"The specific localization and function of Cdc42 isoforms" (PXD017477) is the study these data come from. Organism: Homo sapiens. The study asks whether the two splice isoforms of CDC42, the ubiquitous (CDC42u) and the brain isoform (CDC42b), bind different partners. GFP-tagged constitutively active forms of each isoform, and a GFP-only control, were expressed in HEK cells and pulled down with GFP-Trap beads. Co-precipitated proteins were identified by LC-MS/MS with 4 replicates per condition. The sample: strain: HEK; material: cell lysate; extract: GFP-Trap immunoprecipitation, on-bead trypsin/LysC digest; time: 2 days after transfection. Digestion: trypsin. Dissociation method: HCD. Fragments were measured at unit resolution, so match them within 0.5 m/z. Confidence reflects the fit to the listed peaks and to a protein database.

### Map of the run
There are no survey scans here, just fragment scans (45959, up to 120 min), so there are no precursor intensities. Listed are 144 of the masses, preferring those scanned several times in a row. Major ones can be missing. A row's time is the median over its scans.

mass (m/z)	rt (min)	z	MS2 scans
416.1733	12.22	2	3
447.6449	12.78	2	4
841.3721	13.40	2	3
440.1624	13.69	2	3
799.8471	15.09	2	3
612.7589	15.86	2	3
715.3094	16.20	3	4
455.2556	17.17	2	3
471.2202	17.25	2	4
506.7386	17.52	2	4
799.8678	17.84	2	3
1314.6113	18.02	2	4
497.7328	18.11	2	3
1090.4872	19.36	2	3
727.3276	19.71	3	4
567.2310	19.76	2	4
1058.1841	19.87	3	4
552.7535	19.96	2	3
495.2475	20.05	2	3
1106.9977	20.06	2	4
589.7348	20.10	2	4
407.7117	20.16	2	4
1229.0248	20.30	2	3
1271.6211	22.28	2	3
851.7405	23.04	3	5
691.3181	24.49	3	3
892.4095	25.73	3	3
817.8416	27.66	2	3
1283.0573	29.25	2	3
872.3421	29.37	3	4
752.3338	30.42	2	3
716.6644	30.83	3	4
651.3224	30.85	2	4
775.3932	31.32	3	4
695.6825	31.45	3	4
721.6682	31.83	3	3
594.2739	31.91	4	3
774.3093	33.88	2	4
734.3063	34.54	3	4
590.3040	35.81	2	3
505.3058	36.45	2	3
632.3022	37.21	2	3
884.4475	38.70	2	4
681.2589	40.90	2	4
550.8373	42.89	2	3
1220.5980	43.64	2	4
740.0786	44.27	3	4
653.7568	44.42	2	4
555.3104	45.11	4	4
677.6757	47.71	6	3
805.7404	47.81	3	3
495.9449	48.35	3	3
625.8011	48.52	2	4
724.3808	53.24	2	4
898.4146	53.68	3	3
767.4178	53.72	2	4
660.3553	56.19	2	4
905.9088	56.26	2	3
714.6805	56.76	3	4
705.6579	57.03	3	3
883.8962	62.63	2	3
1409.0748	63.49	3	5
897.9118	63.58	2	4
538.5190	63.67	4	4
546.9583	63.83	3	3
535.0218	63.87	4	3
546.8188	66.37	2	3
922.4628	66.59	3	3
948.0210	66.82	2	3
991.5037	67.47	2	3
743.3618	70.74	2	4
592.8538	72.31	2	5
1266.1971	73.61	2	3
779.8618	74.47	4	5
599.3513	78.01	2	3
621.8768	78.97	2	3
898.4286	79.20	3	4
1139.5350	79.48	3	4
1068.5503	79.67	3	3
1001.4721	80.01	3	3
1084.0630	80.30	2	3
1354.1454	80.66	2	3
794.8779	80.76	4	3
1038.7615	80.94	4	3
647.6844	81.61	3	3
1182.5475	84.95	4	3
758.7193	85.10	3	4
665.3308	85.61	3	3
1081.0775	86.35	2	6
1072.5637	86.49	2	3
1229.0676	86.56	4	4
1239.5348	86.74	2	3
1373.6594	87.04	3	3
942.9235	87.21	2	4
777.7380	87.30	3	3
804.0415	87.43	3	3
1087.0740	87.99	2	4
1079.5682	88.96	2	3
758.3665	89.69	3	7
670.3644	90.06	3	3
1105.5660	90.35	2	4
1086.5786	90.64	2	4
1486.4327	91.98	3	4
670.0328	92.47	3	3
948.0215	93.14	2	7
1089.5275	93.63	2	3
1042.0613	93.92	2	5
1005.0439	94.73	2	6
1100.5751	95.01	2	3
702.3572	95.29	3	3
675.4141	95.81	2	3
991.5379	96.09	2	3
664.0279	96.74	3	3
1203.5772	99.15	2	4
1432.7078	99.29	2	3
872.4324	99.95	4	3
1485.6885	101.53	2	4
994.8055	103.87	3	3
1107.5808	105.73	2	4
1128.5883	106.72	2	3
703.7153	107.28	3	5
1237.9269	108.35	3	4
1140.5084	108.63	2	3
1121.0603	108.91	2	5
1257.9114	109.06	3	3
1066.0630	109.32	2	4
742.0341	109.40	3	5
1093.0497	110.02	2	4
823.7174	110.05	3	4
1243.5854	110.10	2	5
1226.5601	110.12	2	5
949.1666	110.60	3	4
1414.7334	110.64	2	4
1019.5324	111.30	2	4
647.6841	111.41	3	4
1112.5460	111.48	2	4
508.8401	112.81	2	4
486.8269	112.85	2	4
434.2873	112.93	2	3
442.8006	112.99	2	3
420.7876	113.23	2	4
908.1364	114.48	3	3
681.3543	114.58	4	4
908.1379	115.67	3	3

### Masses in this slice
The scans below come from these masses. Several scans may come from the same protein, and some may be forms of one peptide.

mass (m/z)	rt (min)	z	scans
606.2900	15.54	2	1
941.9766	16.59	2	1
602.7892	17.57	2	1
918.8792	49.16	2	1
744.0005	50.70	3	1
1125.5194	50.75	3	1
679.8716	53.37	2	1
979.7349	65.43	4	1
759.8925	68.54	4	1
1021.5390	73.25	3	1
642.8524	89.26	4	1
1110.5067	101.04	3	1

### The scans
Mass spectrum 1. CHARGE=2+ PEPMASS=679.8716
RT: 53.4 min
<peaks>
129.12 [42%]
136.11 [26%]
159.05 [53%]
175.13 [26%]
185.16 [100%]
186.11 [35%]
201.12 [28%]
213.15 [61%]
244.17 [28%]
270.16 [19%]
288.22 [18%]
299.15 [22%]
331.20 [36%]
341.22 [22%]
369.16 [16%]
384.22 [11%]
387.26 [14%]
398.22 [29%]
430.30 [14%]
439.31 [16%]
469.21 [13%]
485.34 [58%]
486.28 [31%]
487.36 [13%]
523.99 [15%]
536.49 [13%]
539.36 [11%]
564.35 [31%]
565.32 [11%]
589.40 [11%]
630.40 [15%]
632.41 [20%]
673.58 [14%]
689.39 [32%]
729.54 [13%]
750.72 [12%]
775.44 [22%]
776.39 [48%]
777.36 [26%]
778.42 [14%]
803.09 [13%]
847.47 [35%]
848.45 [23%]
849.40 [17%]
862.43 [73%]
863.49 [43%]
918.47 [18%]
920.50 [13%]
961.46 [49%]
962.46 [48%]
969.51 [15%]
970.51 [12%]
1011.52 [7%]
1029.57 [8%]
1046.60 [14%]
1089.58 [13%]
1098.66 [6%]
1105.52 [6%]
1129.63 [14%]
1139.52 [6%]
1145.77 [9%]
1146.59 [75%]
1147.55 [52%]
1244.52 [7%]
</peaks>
Top candidate: VLGQVSCELVSPK
Confidence: 0.90
From: Exosome complex component RRP45 (EXOSC9, Q06265)
Annotation: y2 at 244.17, y3 at 331.20, y4 at 430.30, y7 at 775.44, y8 at 862.43, y9 at 961.46, y10 at 1089.58, y11 at 1146.59, y12++ at 630.40, b2 at 213.15, b3 at 270.16, b4 at 398.22, y1-H2O at 129.12, b10-NH3 at 1011.52, b11-NH3 at 1098.66, a2 at 185.16, a5 at 469.21, y8 isotope at 863.49, y11 isotope at 1147.55

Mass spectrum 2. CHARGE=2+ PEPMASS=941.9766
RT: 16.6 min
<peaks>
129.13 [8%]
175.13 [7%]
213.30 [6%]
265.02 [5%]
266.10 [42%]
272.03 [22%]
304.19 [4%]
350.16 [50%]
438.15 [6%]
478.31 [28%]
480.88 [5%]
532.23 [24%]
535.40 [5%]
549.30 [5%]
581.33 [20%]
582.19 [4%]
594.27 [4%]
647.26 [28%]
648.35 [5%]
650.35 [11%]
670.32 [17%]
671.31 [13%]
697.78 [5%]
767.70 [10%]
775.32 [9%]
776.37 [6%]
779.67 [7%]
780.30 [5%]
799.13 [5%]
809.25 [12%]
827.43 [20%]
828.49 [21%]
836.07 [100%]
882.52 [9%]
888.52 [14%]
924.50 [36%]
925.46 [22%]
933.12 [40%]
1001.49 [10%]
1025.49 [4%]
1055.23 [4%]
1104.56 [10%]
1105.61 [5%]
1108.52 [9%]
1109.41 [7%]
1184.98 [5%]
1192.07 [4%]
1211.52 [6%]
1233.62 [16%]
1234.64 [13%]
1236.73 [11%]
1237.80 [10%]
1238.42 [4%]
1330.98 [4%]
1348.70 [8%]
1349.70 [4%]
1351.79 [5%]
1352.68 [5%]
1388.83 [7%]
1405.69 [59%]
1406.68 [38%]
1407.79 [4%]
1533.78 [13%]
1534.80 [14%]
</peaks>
Top candidate: IVHKGDECILKDNNER
Confidence: 0.90
From: Desmoplakin (DSP, P15924)
Annotation: y1 at 175.13, y2 at 304.19, y4 at 532.23, y5 at 647.26, y6 at 775.32, y7 at 888.52, y8 at 1001.49, y9 at 1104.56, y10 at 1233.62, y11 at 1348.70, y12 at 1405.69, y13 at 1533.78, y13++ at 767.70, y14++ at 836.07, b2 at 213.30, b3 at 350.16, b4 at 478.31, b5 at 535.40, b6 at 650.35, b8 at 882.52, b10 at 1108.52, b11 at 1236.73, b12 at 1351.79, precursor-H2O++ at 933.12, y5 isotope at 648.35, y9 isotope at 1105.61, b10 isotope at 1109.41, y10 isotope at 1234.64, b11 isotope at 1237.80, y11 isotope at 1349.70, y12 isotope at 1406.68, y13 isotope at 1534.80

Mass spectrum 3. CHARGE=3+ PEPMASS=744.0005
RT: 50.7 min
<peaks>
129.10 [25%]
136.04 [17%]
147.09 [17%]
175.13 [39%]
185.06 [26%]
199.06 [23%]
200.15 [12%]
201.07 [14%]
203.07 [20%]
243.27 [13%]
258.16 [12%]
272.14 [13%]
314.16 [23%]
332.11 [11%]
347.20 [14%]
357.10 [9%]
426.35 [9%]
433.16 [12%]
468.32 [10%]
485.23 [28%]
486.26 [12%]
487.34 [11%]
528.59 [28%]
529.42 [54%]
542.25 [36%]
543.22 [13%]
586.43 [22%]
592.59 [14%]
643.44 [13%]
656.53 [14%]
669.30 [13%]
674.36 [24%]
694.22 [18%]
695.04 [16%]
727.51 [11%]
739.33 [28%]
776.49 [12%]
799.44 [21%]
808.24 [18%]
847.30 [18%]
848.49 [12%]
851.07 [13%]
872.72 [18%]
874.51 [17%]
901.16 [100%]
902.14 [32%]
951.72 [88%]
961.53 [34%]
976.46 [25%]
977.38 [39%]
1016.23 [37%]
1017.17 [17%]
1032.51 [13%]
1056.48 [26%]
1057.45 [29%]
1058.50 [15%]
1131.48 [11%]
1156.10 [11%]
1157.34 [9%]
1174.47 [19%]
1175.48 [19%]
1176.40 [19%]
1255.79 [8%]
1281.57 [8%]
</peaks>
Top candidate: [+42.0106]-MEERGDSEPTPGCSGLGPGGVR
Confidence: 0.90
From: tRNA-splicing endonuclease subunit Sen15 (TSEN15, Q8WW01)
Annotation: y1 at 175.13, y5 at 485.23, y5++ at 243.27, y6 at 542.25, y9 at 799.44, y12 at 1056.48, y20+++ at 643.44, b7 at 847.30, b8 at 976.46, b10 at 1174.47, y3-NH3 at 314.16, y5 isotope at 486.26, y6 isotope at 543.22, b7 isotope at 848.49

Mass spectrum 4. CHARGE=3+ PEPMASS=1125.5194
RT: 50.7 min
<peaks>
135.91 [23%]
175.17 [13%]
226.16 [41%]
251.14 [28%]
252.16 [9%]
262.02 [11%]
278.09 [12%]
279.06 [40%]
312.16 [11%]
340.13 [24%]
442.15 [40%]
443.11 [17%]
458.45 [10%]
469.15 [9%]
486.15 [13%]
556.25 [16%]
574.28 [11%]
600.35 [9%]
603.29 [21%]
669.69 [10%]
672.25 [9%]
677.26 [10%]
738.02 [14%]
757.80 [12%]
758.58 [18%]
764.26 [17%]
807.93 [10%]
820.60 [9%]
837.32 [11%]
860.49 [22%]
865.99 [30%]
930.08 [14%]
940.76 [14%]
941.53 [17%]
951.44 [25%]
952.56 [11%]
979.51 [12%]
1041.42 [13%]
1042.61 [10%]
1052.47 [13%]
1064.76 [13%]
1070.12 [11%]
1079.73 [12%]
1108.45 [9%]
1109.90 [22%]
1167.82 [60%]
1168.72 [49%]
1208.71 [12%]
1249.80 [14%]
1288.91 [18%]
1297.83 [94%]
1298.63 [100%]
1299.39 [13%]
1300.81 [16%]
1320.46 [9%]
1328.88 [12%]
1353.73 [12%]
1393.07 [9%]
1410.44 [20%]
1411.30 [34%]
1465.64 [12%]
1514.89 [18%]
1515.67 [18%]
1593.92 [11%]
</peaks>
Top candidate: DYYNPQPYPSYEGGAGTPSGTAAAVAADKYHR
Confidence: 0.90
From: Retinoic acid-induced protein 1 (RAI1, Q7Z5J4)
Annotation: y1 at 175.17, y2 at 312.16, y4 at 603.29, y7 at 860.49, y15 at 1514.89, y17++ at 837.32, y24++ at 1167.82, y26++ at 1297.83, y28++ at 1410.44, y28+++ at 940.76, b2 at 279.06, b3 at 442.15, b4 at 556.25, b8 at 1041.42, b18++ at 979.51, b24++ at 1208.71, y8-H2O at 941.53, b6-NH3 at 764.26, a2 at 251.14, b3 isotope at 443.11, b8 isotope at 1042.61

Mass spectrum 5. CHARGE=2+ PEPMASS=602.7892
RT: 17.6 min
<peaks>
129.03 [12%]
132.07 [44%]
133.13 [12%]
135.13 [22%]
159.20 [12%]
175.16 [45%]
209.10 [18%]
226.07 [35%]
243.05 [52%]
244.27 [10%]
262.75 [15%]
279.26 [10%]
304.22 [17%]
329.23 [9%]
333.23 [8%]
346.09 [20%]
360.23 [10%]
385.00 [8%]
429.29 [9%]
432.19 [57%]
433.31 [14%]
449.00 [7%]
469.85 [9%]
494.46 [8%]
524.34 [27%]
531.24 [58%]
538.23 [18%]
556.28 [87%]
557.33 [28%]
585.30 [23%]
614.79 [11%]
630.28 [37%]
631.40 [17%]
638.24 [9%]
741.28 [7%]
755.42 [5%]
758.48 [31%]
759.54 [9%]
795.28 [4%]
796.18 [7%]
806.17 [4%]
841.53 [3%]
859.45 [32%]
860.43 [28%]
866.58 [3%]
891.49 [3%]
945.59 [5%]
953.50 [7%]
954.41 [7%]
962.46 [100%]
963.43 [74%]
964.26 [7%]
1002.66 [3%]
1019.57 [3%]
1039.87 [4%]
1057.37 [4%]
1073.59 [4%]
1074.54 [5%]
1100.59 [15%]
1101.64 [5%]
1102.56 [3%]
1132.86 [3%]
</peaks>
Top candidate: NQCTQVVQER
Confidence: 0.90
From: Desmoplakin (DSP, P15924)
Annotation: y1 at 175.16, y2 at 304.22, y3 at 432.19, y4 at 531.24, y5 at 630.28, y6 at 758.48, y7 at 859.45, y8 at 962.46, b2 at 243.05, b3 at 346.09, y6-NH3 at 741.28, y7-H2O at 841.53, y9-NH3 at 1073.59, b2-NH3 at 226.07, b7-H2O at 755.42, y3 isotope at 433.31, y5 isotope at 631.40, y6 isotope at 759.54, y8 isotope at 963.43

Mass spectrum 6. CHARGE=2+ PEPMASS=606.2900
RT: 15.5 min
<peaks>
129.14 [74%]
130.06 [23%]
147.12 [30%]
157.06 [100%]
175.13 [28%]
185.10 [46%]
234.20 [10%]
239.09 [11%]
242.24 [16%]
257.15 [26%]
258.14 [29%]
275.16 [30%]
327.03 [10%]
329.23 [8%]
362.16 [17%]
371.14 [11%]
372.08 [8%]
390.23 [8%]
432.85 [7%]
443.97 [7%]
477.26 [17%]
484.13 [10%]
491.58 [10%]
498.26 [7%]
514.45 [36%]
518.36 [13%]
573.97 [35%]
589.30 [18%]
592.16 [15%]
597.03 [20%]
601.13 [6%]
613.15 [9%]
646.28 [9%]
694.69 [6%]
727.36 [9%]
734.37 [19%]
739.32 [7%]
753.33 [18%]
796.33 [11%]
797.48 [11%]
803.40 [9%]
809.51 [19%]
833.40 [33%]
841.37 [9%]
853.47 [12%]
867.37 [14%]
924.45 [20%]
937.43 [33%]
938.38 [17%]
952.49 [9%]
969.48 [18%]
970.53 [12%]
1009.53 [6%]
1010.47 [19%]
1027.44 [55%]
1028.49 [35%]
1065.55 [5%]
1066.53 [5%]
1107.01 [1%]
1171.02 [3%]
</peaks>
Top candidate: ALCDYKQDQK
Confidence: 0.90
From: Desmoplakin (DSP, P15924)
Annotation: y1 at 147.12, y2 at 275.16, y3 at 390.23, y4 at 518.36, y5 at 646.28, y6 at 809.51, y7 at 924.45, y8 at 1027.44, y8++ at 514.45, b2 at 185.10, b8 at 937.43, b9 at 1065.55, y1-H2O at 129.14, y2-H2O at 257.15, y2-NH3 at 258.14, y8-H2O at 1009.53, y8-NH3 at 1010.47, a2 at 157.06, b8 isotope at 938.38, y8 isotope at 1028.49

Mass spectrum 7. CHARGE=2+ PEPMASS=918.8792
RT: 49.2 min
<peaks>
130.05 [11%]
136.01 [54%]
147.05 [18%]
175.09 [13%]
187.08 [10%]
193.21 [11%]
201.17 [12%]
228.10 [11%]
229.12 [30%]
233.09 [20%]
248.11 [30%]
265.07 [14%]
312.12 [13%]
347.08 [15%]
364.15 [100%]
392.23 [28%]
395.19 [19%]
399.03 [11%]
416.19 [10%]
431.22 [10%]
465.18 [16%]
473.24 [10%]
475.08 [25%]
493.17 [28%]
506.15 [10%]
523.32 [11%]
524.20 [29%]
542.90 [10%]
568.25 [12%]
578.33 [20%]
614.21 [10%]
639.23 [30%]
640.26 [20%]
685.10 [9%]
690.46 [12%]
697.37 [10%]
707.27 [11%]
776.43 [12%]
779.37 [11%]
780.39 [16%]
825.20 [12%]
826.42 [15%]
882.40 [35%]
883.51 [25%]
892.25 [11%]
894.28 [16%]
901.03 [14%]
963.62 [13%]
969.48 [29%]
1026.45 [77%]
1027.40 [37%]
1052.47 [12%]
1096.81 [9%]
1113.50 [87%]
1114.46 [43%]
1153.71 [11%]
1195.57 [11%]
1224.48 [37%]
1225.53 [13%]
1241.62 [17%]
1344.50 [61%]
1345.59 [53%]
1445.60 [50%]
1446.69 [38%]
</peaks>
Top candidate: GGGGYTCQSGSGWDEFTK
Confidence: 0.90
From: Desmoplakin (DSP, P15924)
Annotation: y1 at 147.05, y2 at 248.11, y3 at 395.19, y4 at 524.20, y5 at 639.23, y7 at 882.40, y8 at 969.48, y9 at 1026.45, y10 at 1113.50, y11 at 1241.62, y12 at 1344.50, y13 at 1445.60, b4 at 229.12, b5 at 392.23, b6 at 493.17, y1-NH3 at 130.05, y11-NH3 at 1224.48, b8-NH3 at 707.27, a4 at 201.17, a5 at 364.15, a6 at 465.18, a7 at 568.25, imm(Y) at 136.01, y7 isotope at 883.51, y9 isotope at 1027.40, y10 isotope at 1114.46, y11-NH3 isotope at 1225.53, y12 isotope at 1345.59, y13 isotope at 1446.69

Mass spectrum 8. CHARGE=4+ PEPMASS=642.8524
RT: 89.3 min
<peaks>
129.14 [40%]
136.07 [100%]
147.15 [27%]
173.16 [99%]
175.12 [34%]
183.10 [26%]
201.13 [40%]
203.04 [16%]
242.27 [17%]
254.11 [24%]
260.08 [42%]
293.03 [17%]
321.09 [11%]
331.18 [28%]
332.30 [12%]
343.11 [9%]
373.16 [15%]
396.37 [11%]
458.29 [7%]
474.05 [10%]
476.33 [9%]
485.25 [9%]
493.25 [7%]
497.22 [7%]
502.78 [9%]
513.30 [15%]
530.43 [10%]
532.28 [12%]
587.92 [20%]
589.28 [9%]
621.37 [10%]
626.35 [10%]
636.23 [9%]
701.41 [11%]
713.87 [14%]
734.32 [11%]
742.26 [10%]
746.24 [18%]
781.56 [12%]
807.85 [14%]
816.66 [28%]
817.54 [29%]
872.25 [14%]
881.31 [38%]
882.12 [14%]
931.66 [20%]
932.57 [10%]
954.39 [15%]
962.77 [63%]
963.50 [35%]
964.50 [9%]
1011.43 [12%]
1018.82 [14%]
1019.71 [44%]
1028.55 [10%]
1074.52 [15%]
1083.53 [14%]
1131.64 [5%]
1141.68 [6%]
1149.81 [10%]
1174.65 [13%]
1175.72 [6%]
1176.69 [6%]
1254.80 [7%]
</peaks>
Top candidate: VTAMQLYECQLIDKTTLDKLLK selected as M+1
Confidence: 0.90
From: Desmoplakin (DSP, P15924)
Annotation: y1 at 147.15, y2 at 260.08, y3 at 373.16, y8 at 931.66, y9++ at 530.43, y10 at 1174.65, y12++ at 701.41, y14++ at 816.66, y15++ at 881.31, y16++ at 962.77, y18++ at 1083.53, b2 at 201.13, y1-H2O at 129.14, b2-H2O at 183.10, b3-H2O at 254.11, b5-H2O at 513.30, b6-H2O at 626.35, a2 at 173.16, y15+++ or y10++ at 587.92, imm(Y) at 136.07, y8 isotope at 932.57, y10 isotope at 1175.72

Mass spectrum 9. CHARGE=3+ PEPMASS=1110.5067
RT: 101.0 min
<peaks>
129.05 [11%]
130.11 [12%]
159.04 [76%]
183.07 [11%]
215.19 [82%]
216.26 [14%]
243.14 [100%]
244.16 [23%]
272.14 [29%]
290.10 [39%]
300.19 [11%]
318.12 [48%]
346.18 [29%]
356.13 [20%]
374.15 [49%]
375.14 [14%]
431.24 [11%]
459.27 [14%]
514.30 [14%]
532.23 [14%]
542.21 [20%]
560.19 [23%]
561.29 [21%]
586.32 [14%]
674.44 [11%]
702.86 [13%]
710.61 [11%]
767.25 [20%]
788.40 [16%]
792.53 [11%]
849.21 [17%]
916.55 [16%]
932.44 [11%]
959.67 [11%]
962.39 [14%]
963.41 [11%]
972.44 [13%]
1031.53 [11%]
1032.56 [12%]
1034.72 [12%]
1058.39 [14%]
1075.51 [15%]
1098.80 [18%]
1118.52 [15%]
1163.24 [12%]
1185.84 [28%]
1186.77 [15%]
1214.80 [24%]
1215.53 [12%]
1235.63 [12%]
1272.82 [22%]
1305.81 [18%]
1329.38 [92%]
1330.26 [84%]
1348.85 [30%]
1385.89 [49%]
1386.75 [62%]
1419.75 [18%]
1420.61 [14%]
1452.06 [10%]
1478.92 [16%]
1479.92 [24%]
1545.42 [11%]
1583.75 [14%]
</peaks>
Top candidate: EIMWINDCEEEELLYDWSDKNTNIAQK
Confidence: 0.90
From: Desmoplakin (DSP, P15924)
Annotation: y3 at 346.18, y4 at 459.27, y6 at 674.44, y7 at 788.40, y8 at 916.55, y9 at 1031.53, y10 at 1118.52, y12 at 1419.75, y12++ at 710.61, y18++ at 1098.80, y19++ at 1163.24, y20++ at 1214.80, y22++ at 1329.38, y23++ at 1385.89, y24++ at 1478.92, b2 at 243.14, b3 at 374.15, b4 at 560.19, y1-H2O at 129.05, y1-NH3 at 130.11, b3-H2O at 356.13, b4-H2O at 542.21, a2 at 215.19, a4 at 532.23, imm(W) at 159.04, b3 isotope at 375.14, y12 isotope at 1420.61

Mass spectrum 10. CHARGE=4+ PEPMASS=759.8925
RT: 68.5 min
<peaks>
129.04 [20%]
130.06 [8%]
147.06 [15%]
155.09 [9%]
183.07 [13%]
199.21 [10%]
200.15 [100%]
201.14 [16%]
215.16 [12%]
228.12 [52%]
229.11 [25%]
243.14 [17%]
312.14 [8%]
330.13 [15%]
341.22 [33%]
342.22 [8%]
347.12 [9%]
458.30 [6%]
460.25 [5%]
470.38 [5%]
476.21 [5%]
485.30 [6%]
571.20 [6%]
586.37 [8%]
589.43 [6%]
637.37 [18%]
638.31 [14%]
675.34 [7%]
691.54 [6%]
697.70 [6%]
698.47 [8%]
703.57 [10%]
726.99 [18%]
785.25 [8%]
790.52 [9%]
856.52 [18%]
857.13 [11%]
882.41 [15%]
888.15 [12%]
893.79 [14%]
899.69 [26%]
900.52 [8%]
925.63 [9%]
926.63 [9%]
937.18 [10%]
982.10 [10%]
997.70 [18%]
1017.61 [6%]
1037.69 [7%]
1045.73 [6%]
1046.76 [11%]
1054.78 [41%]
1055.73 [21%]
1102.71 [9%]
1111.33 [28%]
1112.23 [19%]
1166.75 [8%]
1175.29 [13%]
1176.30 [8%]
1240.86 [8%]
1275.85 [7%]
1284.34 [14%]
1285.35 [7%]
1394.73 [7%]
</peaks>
Top candidate: NLIESMQINGSVLKN[Deamidated]GSLTNHFSFEKK
Confidence: 0.70
Also possible: NLIESMQINGSVLKNGSLTN[Deamidated]HFSFEKK [0.15]; NLIESMQIN[Deamidated]GSVLKNGSLTNHFSFEKK [0.05]
The fragments leave the site open.
From: Trifunctional purine biosynthetic protein adenosine-3 (GART, P22102)
Annotation, taking the likeliest candidate: y1 at 147.06, y6 at 785.25, y12 at 1394.73, y16++ at 925.63, y18++ at 997.70, y19++ at 1054.78, y19+++ at 703.57, y20++ at 1111.33, y21++ at 1175.29, y22++ at 1240.86, y23++ at 1284.34, y23+++ at 856.52, y24+++ at 899.69, y25+++ at 937.18, b2 at 228.12, b3 at 341.22, b4 at 470.38, y1-H2O at 129.04, y19-H2O++ at 1045.73, b13-H2O++ at 691.54, a2 at 200.15, b17++ or y24-H2O+++ at 893.79

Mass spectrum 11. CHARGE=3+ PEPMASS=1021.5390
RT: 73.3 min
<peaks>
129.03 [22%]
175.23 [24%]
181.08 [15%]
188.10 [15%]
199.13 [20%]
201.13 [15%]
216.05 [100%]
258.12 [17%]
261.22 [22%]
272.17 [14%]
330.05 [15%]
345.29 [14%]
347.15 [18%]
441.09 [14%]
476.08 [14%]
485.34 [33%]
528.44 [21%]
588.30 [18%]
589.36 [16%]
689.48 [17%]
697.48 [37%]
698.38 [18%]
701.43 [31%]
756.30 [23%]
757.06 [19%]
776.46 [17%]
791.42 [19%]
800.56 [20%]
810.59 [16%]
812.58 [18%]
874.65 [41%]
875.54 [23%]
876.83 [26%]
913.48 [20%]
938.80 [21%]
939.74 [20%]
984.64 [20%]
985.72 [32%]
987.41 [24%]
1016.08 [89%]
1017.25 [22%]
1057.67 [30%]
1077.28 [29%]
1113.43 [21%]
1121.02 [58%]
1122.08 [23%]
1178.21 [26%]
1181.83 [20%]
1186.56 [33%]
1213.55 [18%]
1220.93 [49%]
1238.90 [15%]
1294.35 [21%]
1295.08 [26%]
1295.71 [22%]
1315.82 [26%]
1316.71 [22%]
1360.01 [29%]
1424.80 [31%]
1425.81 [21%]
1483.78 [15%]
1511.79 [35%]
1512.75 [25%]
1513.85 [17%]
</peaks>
Top candidate: EQTEQILRDIQQHKEEAWVIGSVVAR
Confidence: 0.90
From: Trifunctional purine biosynthetic protein adenosine-3 (GART, P22102)
Annotation: y1 at 175.23, y3 at 345.29, y6 at 588.30, y7 at 701.43, y8 at 800.56, y10 at 1057.67, y11 at 1186.56, y12 at 1315.82, y14++ at 791.42, y18+++ at 689.48, b2 at 258.12, b9 at 1113.43, b13++ at 810.59, b14++ at 874.65, b19++ at 1181.83, b23++ at 1360.01, y12 isotope at 1316.71

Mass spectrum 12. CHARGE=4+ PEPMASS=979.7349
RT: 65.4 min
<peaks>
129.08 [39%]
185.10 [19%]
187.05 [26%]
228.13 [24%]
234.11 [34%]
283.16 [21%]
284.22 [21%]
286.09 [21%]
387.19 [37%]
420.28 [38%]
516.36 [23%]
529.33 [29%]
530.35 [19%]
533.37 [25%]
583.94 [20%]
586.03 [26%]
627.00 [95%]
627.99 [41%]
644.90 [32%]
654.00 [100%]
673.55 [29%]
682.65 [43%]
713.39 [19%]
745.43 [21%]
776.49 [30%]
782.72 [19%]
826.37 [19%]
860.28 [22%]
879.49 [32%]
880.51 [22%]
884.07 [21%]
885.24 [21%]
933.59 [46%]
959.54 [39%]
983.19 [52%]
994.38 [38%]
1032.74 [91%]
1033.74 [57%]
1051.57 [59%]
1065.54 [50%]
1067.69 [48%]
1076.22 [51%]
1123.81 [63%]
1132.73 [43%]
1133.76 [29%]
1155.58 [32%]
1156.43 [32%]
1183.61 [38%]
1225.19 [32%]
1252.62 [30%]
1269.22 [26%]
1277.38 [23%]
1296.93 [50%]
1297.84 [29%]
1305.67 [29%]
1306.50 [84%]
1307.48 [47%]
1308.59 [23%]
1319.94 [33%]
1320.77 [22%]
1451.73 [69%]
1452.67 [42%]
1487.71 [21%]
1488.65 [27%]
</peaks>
Top candidate: RNNQTVLEQSIETTNHVVSITTSGPGTGDSDSGISVSK
Confidence: 0.90
From: Zinc fingers and homeoboxes protein 2 (ZHX2, Q9Y6X8)
Annotation: y2 at 234.11, y4 at 420.28, y5 at 533.37, y9 at 879.49, y10 at 994.38, y11 at 1051.57, y14 at 1306.50, y14++ at 654.00, y17++ at 776.49, y26++ at 1252.62, b6 at 713.39, b7 at 826.37, b10++ at 586.03, b16++ at 933.59, b17++ at 983.19, b18++ at 1032.74, b19++ at 1076.22, b20++ at 1132.73, b23++ at 1277.38, b24++ at 1305.67, y5-NH3 at 516.36, b9-H2O at 1065.54, a1 or y1-H2O at 129.08, y9 isotope at 880.51, y14 isotope at 1307.48

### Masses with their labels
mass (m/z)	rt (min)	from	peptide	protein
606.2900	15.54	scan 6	ALCDYKQDQK	DSP
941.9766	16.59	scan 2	IVHKGDECILKDNNER	DSP
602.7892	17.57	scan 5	NQCTQVVQER	DSP
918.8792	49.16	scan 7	GGGGYTCQSGSGWDEFTK	DSP
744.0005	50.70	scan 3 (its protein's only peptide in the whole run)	[+42.0106]-MEERGDSEPTPGCSGLGPGGVR	TSEN15 (rests on one peptide)
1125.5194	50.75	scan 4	DYYNPQPYPSYEGGAGTPSGTAAAVAADKYHR	RAI1
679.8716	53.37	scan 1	VLGQVSCELVSPK	EXOSC9
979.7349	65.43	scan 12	RNNQTVLEQSIETTNHVVSITTSGPGTGDSDSGISVSK	ZHX2
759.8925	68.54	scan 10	NLIESMQINGSVLKN[Deamidated]GSLTNHFSFEKK (site uncertain)	GART
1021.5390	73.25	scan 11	EQTEQILRDIQQHKEEAWVIGSVVAR	GART
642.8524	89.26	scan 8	VTAMQLYECQLIDKTTLDKLLK selected as M+1	DSP
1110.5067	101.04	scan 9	EIMWINDCEEEELLYDWSDKNTNIAQK	DSP

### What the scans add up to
- Scans 2, 5, 6, 7, 8 and 9: 6 peptides of Desmoplakin (DSP, P15924). These scans cover residues 168-185, 282-308, 465-490, 1803-1812 and 1975-1996 of its 2871 residues.
- Scans 10 and 11: 2 peptides of Trifunctional purine biosynthetic protein adenosine-3 (GART, P22102). These scans cover residues 744-769 and 780-806 of its 1010 residues.